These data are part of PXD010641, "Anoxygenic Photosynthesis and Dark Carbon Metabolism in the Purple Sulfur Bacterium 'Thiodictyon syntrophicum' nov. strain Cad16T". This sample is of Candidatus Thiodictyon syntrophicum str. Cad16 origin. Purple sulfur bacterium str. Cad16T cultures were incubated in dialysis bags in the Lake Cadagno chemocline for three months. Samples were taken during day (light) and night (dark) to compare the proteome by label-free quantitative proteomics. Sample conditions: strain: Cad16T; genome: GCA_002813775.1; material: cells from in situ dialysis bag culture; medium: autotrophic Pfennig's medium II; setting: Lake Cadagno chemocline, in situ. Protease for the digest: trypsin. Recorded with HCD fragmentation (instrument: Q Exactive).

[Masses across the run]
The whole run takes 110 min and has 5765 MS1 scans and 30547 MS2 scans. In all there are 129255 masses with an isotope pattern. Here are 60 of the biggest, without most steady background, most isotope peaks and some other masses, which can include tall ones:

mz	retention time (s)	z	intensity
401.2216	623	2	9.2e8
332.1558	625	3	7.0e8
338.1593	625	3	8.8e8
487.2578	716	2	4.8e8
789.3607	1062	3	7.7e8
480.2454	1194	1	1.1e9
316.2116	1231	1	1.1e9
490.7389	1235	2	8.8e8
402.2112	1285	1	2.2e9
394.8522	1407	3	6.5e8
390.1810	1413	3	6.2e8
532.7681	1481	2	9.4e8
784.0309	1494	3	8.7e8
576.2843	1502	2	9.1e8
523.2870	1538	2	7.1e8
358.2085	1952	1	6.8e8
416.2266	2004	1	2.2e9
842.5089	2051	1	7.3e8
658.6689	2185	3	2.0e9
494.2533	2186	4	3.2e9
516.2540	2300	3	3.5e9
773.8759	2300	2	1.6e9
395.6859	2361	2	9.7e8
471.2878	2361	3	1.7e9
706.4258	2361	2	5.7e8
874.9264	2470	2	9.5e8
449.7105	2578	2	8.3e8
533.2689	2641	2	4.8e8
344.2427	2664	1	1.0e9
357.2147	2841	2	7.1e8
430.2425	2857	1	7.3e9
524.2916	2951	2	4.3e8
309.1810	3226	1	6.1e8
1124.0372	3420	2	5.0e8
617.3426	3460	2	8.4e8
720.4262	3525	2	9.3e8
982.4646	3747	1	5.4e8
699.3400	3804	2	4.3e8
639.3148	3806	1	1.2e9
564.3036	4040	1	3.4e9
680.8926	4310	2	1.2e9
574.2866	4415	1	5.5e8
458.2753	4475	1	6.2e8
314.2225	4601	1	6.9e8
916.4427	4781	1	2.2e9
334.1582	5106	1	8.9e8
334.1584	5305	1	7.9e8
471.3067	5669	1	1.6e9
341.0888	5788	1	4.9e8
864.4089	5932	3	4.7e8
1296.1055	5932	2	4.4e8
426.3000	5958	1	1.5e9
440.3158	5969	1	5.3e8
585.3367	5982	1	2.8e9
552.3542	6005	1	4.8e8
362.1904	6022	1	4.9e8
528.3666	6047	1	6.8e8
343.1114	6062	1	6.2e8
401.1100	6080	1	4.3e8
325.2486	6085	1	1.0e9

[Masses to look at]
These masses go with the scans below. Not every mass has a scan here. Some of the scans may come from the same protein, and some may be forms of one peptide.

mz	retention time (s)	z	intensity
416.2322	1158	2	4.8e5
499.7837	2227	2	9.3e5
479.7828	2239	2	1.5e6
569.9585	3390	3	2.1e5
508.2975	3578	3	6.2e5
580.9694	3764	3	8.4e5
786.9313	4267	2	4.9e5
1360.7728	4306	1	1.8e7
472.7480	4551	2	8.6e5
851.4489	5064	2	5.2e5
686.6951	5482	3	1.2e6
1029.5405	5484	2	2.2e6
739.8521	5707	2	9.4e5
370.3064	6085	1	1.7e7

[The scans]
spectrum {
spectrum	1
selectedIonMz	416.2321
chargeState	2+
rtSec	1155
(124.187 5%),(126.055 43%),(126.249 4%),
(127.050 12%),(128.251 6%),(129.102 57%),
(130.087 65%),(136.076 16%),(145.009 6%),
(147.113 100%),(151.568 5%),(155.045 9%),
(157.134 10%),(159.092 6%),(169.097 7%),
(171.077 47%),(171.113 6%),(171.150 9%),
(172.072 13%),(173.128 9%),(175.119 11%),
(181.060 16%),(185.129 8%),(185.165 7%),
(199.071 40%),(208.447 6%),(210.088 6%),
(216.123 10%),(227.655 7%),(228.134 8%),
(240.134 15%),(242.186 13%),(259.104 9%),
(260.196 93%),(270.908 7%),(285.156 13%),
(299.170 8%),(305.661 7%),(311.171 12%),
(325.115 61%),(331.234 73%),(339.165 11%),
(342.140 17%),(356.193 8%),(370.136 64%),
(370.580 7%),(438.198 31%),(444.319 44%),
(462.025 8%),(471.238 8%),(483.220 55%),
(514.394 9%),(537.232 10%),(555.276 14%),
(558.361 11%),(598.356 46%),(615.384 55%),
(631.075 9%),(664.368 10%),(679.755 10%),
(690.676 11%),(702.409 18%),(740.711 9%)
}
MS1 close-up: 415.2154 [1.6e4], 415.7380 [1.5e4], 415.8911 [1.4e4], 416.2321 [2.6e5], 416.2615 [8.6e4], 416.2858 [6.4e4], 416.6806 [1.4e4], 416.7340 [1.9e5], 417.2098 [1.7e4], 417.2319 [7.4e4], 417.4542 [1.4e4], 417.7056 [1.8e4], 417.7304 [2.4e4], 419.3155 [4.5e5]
Peak annotations: 147.113: y1 | 260.196: y2 | 331.234: y3 | 444.319: y4 | 558.361: y5 | 615.384: y6 | 702.409: y7 | 129.102: y1-H2O | 130.087: y1-NH3 | 242.186: y2-H2O | 598.356: y6-NH3 | 199.071: b2-H2O | 370.136: b4-H2O | 483.220: b5-H2O | 157.134: int LA-CO | 172.072: int GN | 185.129: int LA | 228.134: int NL | 259.104: int SGN | 285.156: int GNL | 299.170: int NLA | 356.193: int GNLA
Proposed peptides: {"ESGNLALK": "99%"}

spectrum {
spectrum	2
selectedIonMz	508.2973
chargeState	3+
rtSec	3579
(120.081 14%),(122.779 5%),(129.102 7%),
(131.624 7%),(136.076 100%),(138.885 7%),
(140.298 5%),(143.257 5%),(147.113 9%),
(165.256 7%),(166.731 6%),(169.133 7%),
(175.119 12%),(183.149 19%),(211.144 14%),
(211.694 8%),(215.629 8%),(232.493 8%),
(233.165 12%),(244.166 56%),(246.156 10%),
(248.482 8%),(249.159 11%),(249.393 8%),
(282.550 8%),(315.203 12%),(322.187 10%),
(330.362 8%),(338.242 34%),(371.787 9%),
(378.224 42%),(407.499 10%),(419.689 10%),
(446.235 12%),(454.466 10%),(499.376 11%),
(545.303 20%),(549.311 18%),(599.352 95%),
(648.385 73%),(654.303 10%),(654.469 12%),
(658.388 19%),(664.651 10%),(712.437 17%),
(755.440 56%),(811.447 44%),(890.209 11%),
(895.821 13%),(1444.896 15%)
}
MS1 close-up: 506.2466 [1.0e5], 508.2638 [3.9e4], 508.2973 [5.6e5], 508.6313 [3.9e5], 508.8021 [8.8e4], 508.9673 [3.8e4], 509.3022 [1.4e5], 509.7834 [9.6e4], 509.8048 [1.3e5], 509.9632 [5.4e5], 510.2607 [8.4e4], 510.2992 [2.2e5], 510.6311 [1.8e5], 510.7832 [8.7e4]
Peak annotations: 147.113: y1 | 244.166: y2 | 315.203: y3 | 599.352: y7 | 712.437: y8 | 322.187: b3 | 549.311: b6 | 648.385: b7 | 811.447: b8 | 129.102: y1-H2O | 136.076: imm(Y)
Proposed peptides: {"HLALGGVYLGGGIAPK": "99%"}

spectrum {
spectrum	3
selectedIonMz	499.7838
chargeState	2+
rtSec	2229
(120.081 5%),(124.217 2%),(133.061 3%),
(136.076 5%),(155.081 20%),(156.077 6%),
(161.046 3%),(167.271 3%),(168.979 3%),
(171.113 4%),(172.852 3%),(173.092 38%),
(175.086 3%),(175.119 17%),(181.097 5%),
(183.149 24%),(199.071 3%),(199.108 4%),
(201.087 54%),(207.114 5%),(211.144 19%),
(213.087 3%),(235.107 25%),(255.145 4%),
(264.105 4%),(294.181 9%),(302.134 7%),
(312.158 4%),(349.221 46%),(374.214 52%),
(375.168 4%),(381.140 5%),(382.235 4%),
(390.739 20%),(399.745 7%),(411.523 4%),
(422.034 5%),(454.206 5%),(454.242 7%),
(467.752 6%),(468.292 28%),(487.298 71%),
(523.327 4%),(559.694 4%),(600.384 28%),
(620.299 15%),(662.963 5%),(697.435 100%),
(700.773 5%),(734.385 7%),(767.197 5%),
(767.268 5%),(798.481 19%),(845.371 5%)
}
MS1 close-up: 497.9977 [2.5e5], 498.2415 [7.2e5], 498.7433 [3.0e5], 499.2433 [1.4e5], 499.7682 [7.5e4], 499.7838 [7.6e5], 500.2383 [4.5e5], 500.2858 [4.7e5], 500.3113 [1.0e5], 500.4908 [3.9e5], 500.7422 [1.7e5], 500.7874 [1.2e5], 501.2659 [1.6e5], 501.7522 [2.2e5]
Peak annotations: 175.119: y1 | 374.214: y4 | 487.298: y5 | 600.384: y6 | 697.435: y7 | 349.221: y7^2+ | 798.481: y8 | 399.745: y8^2+ | 201.087: b2 | 302.134: b3 | 390.739: y8-H2O^2+ | 173.092: a2 | 171.113: int LG | 181.097: int TP-H2O | 183.149: int PL-CO | 199.108: int TP | 211.144: int PL | 523.327: int PLLGAA
Proposed peptides: {"AETPLLGAAR": "99%"}

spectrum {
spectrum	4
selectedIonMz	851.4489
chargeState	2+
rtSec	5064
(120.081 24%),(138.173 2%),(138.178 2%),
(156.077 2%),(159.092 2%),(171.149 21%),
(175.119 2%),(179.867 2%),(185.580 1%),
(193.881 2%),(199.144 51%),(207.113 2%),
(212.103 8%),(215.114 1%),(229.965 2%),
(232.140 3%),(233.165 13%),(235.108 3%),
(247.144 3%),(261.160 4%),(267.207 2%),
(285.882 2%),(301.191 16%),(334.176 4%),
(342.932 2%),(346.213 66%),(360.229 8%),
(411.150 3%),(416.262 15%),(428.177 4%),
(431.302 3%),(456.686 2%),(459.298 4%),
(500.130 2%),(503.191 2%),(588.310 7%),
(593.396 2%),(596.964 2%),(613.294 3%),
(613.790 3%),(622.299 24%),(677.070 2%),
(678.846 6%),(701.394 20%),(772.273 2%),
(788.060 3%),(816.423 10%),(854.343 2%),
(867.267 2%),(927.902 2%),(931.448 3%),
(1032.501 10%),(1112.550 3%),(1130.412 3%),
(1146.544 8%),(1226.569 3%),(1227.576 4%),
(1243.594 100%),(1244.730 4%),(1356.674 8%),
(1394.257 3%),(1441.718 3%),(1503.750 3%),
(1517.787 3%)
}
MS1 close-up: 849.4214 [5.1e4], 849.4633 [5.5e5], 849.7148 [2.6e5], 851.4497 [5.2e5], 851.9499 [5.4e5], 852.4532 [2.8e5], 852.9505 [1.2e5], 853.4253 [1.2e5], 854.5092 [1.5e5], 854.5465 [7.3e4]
Peak annotations: 175.119: y1 | 232.140: y2 | 416.262: y4 | 588.310: y6 | 701.394: y7 | 816.423: y8 | 931.448: y9 | 1032.501: y10 | 1146.544: y11 | 1243.594: y12 | 622.299: y12^2+ | 1356.674: y13 | 678.846: y13^2+ | 1503.750: y14 | 199.144: b2 | 346.213: b3 | 459.298: b4 | 215.114: y2-NH3 | 1226.569: y12-NH3 | 613.294: y12-H2O^2+ | 613.790: y12-NH3^2+ | 171.149: a2 | 431.302: a4 | 212.103: int PN | 233.165: int FL-CO | 247.144: int VF | 261.160: int FL | 360.229: int VFL | 428.177: int PNTD | 120.081: imm(F) | 1227.576: y12-NH3 iso1
Proposed peptides: {"VVFLPNTDDLGDAIGR": "99%"}

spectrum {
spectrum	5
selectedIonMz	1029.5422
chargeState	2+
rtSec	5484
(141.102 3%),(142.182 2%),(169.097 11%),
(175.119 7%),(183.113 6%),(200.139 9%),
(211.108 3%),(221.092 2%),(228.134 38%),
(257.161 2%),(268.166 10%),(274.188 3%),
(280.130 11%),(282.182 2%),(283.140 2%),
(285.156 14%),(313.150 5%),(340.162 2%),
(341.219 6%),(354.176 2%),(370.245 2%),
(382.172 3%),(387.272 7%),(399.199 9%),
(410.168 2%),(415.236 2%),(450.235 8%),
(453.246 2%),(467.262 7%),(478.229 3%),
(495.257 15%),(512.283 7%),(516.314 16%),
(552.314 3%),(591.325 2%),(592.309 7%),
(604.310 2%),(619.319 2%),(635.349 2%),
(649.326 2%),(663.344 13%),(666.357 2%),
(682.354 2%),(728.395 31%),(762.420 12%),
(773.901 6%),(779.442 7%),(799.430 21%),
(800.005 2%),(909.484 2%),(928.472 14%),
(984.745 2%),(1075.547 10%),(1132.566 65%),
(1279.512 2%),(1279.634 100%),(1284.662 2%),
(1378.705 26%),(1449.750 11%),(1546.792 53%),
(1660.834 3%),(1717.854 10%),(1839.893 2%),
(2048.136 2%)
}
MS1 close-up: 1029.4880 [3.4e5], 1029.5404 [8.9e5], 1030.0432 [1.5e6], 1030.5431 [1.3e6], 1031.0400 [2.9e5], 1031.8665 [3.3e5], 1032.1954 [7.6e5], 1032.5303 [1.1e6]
Peak annotations: 175.119: y1 | 274.188: y2 | 387.272: y3 | 516.314: y4 | 728.395: y6 | 799.430: y7 | 928.472: y8 | 1075.547: y9 | 1132.566: y10 | 1279.634: y11 | 1378.705: y12 | 1449.750: y13 | 1546.792: y14 | 773.901: y14^2+ | 1660.834: y15 | 1717.854: y16 | 228.134: b2 | 341.219: b3 | 512.283: b5 | 779.442: b8 | 257.161: y2-NH3 | 370.245: y3-NH3 | 211.108: b2-NH3 | 495.257: b5-NH3 | 591.325: b6-H2O | 592.309: b6-NH3 | 663.344: b7-NH3 | 762.420: b8-NH3 | 909.484: b9-NH3 | 200.139: a2 | 141.102: int PA-CO | 169.097: int PA | 268.166: int PAV | 283.140: int NPA | 285.156: int NIG | 340.162: int GNPA | 399.199: int NIGN | 415.236: int PAVF
Proposed peptides: {"LNIGNPAVFGFEAPDEIVR": "99%"}

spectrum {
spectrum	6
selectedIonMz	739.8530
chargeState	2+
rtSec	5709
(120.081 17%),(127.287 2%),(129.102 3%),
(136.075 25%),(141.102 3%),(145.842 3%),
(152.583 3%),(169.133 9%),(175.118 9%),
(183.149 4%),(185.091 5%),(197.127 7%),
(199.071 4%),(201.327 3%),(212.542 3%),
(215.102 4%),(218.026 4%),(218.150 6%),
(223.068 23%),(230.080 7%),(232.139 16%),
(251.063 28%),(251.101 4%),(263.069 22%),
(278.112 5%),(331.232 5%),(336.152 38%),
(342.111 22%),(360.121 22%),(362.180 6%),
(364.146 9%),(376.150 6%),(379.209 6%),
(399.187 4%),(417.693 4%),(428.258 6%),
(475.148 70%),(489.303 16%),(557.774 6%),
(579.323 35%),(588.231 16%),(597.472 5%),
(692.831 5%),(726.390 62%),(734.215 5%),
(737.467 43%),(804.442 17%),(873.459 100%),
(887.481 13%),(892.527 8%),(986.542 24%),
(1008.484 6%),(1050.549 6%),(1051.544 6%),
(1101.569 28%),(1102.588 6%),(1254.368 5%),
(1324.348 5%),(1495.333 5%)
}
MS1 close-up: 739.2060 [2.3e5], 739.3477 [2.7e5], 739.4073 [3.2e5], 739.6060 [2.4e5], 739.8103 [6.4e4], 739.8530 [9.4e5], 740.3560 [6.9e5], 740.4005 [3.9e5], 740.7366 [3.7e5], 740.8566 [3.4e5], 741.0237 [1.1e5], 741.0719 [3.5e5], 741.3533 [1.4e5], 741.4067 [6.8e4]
Peak annotations: 175.118: y1 | 232.139: y2 | 379.209: y3 | 579.323: y5 | 726.390: y6 | 873.459: y7 | 986.542: y8 | 1101.569: y9 | 362.180: y3-NH3 | 360.121: b3-H2O | 475.148: b4-H2O | 588.231: b5-H2O | 263.069: int M(ox)D | 376.150: int M(ox)DL | 120.081: imm(F)
Proposed peptides: {"ETM(ox)DLFFSLFGR": "99%"}

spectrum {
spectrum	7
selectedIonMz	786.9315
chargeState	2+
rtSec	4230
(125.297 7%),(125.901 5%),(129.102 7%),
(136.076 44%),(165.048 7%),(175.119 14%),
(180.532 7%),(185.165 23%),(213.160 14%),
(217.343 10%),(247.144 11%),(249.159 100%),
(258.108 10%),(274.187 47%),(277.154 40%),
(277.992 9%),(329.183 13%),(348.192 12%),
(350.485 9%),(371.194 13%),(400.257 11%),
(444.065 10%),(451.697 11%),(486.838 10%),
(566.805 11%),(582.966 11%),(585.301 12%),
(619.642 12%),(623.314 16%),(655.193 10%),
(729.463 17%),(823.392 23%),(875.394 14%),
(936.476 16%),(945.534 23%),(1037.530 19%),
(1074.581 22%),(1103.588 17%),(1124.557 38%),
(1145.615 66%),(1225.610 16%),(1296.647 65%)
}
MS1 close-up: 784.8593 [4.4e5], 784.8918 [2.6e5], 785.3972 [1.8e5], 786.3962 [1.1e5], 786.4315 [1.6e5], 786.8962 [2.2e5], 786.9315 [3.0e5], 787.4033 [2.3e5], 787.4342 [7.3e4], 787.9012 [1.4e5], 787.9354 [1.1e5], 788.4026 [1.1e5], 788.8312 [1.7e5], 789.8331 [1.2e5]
Peak annotations: 175.119: y1 | 729.463: y7 | 945.534: y9 | 1074.581: y10 | 1145.615: y11 | 329.183: b4
Proposed peptides: {"TGIGVAETDGLAVTLR": "90%"}
Likely interfering peptide: YIATSTLEASFDVR (2+), giving 274.187: y2 | 277.154: b2 | 348.192: b3 | 623.314: y5 | 823.392: y7 | 936.476: y8 | 1037.530: y9 | 1124.557: y10 | 1225.610: y11 | 1296.647: y12

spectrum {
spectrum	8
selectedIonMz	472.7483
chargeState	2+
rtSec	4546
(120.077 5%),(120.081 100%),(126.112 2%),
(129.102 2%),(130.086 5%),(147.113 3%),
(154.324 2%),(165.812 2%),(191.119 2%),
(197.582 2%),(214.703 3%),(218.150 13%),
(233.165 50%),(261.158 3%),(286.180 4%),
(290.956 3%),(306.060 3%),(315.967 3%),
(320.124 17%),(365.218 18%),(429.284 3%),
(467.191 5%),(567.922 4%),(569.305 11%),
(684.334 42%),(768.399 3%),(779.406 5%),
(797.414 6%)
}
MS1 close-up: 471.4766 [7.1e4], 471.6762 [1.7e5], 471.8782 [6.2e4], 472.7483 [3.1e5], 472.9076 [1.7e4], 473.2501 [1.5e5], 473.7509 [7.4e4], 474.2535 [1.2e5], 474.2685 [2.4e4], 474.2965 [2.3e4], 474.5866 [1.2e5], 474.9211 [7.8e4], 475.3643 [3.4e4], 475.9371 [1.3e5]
Peak annotations: 147.113: y1 | 218.150: y2 | 365.218: y3 | 569.305: y5 | 684.334: y6 | 797.414: y7 | 261.158: b2 | 129.102: y1-H2O | 130.086: y1-NH3 | 779.406: y7-H2O | 233.165: a2 | 320.124: int DGF | 467.191: int DGFF | 120.081: imm(F)
Proposed peptides: {"FLDGFFAK": "99%"}

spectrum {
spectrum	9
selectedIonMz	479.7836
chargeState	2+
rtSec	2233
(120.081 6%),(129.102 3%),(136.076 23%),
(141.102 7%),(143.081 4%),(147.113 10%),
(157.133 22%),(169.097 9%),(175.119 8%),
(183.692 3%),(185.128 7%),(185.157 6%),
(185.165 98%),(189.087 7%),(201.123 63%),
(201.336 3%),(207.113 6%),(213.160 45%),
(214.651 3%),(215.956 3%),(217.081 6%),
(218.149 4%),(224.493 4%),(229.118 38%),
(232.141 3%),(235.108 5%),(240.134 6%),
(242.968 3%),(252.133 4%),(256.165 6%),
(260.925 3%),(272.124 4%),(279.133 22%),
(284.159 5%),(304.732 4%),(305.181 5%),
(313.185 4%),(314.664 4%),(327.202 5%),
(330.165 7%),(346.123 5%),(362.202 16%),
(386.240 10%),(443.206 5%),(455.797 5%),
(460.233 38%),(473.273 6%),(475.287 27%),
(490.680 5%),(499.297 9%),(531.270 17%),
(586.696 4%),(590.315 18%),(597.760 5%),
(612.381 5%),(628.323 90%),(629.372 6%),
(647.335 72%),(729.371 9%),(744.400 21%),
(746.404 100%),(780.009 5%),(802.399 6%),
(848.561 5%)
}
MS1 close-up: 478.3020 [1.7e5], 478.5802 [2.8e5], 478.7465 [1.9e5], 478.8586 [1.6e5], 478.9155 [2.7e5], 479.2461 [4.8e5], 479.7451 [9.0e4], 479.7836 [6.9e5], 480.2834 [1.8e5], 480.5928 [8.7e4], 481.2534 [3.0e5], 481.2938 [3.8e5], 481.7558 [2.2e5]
Peak annotations: 147.113: y1 | 305.181: y3 | 362.202: y4 | 475.287: y5 | 590.315: y6 | 647.335: y7 | 746.404: y8 | 213.160: b2 | 129.102: y1-H2O | 729.371: y8-NH3 | 185.165: a2 | 201.123: int DI-CO | 229.118: int DI | 272.124: int VGD
Proposed peptides: {"VLVGDIGGTK": "99%"}

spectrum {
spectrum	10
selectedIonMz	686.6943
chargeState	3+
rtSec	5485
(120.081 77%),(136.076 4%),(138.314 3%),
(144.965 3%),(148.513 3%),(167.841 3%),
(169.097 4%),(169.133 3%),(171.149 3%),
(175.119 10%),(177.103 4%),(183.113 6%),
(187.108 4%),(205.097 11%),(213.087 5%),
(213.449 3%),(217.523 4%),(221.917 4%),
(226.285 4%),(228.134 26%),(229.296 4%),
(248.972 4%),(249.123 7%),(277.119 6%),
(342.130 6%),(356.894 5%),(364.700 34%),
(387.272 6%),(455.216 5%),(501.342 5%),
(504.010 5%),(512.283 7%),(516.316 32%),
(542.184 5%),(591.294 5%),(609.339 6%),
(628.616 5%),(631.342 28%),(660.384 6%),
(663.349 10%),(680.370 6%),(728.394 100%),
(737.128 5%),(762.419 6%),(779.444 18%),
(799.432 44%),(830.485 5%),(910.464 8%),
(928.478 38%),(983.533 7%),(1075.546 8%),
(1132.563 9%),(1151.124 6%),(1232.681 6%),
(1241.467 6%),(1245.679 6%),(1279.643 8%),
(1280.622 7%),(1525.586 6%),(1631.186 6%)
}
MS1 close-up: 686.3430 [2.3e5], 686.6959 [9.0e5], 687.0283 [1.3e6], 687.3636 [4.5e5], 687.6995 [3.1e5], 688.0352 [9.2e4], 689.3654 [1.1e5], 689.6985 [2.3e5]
Same neutral mass as scan 5, in a different charge state and at about the same time. The peaks in common include scan 5's y3, y4, y6, y7, y8, y9, y10 and y11.
Peak annotations: 175.119: y1 | 387.272: y3 | 516.316: y4 | 631.342: y5 | 728.394: y6 | 364.700: y6^2+ | 799.432: y7 | 928.478: y8 | 1075.546: y9 | 1132.563: y10 | 1279.643: y11 | 228.134: b2 | 512.283: b5 | 609.339: b6 | 680.370: b7 | 779.444: b8 | 983.533: b10 | 910.464: y8-H2O | 663.349: b7-NH3 | 762.419: b8-NH3 | 169.097: int PA | 177.103: int FG-CO | 205.097: int FG | 213.087: int PD | 249.123: int FE-CO | 277.119: int FE | 342.130: int PDE | 455.216: int PDEI | 120.081: imm(F)
Proposed peptides: {"LNIGNPAVFGFEAPDEIVR": "99%"}

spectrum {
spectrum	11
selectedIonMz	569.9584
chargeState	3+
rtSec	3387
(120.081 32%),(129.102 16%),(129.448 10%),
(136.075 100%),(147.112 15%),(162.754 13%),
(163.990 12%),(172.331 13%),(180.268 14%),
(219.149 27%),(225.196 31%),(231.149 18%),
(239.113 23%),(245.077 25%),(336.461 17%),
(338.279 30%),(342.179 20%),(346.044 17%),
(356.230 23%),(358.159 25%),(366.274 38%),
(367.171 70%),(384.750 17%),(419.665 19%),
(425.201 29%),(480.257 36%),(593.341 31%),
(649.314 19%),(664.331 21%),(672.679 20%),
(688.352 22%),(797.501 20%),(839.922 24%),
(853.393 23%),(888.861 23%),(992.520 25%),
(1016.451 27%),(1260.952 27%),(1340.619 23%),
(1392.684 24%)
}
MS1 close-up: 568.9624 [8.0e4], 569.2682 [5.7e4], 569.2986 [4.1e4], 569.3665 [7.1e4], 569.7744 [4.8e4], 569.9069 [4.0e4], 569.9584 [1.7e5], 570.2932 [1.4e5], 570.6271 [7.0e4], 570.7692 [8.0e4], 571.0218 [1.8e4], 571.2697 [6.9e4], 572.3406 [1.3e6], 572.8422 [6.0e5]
Peak annotations: 147.112: y1 | 425.201: y3 | 853.393: y7 | 1016.451: y8 | 239.113: b2 | 367.171: b3 | 480.257: b4 | 593.341: b5 | 129.102: y1-H2O | 649.314: y5-H2O | 358.159: int DEI | 136.075: imm(Y)
Proposed peptides: {"THQLIVYADEIYDK": "99%"}

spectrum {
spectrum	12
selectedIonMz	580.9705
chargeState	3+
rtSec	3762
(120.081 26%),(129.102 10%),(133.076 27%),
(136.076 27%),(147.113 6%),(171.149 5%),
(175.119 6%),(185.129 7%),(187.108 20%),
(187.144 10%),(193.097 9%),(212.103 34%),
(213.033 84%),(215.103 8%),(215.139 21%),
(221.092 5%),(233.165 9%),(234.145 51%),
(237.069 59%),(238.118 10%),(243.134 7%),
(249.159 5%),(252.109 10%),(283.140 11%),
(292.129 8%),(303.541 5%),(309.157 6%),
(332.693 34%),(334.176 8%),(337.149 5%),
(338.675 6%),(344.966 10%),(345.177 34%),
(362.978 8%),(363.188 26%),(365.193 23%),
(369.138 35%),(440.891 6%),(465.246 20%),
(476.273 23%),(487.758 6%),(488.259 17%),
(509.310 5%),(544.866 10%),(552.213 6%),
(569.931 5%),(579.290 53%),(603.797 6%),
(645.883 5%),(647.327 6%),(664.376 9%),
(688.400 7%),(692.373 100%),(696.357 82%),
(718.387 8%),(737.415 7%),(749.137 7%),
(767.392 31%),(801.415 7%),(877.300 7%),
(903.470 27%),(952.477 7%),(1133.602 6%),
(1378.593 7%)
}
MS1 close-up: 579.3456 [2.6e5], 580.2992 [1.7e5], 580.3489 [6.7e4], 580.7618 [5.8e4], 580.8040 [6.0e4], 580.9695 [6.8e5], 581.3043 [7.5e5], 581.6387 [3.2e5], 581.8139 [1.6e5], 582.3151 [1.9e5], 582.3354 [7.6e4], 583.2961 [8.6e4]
Peak annotations: 147.113: y1 | 234.145: y2 | 363.188: y3 | 476.273: y4 | 696.357: y6 | 767.392: y7 | 952.477: y9 | 215.103: b2 | 465.246: b4 | 579.290: b5 | 692.373: b6 | 903.470: b8 | 487.758: b9^2+ | 129.102: y1-H2O | 345.177: y3-H2O | 187.108: a2 | 664.376: a6 | 193.097: int GY-CO | 212.103: int PN | 215.139: int IE-CO | 221.092: int GY | 243.134: int IE | 252.109: int HN | 283.140: int PNA | 292.129: int AGY | 334.176: int GYI | 365.193: int IHN | 136.076: imm(Y)
Proposed peptides: {"DVIHNLPNAAGYIESK": "99%"}

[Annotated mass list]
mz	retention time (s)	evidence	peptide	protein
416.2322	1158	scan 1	ESGNLALK	glk
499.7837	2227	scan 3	AETPLLGAAR	glk
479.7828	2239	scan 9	VLVGDIGGTK	glk
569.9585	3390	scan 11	THQLIVYADEIYDK	alanine transaminase (A0A2K8U7P3)
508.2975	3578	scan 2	HLALGGVYLGGGIAPK	glk
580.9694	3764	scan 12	DVIHNLPNAAGYIESK	alanine transaminase (A0A2K8U7P3)
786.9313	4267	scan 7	TGIGVAETDGLAVTLR	glk
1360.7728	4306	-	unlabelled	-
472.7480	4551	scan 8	FLDGFFAK	glk
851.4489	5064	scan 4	VVFLPNTDDLGDAIGR	alanine transaminase (A0A2K8U7P3)
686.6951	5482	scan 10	LNIGNPAVFGFEAPDEIVR	alanine transaminase (A0A2K8U7P3)
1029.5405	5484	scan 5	LNIGNPAVFGFEAPDEIVR	alanine transaminase (A0A2K8U7P3)
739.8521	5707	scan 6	ETM(ox)DLFFSLFGR	glk
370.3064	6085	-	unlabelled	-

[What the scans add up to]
- Scans 1, 2, 3, 6, 7, 8 and 9: 7 peptides of Glucokinase (glk, A0A2K8UA39, Candidatus Thiodictyon). These scans cover residues 3-28, 246-281, 291-298 and 316-325 of its 330 residues.
- Scans 4, 5, 10, 11 and 12: 4 peptides of alanine transaminase (THSYN_11860, A0A2K8U7P3, Candidatus Thiodictyon). These scans cover residues 38-72, 199-212 and 379-394 of its 408 residues.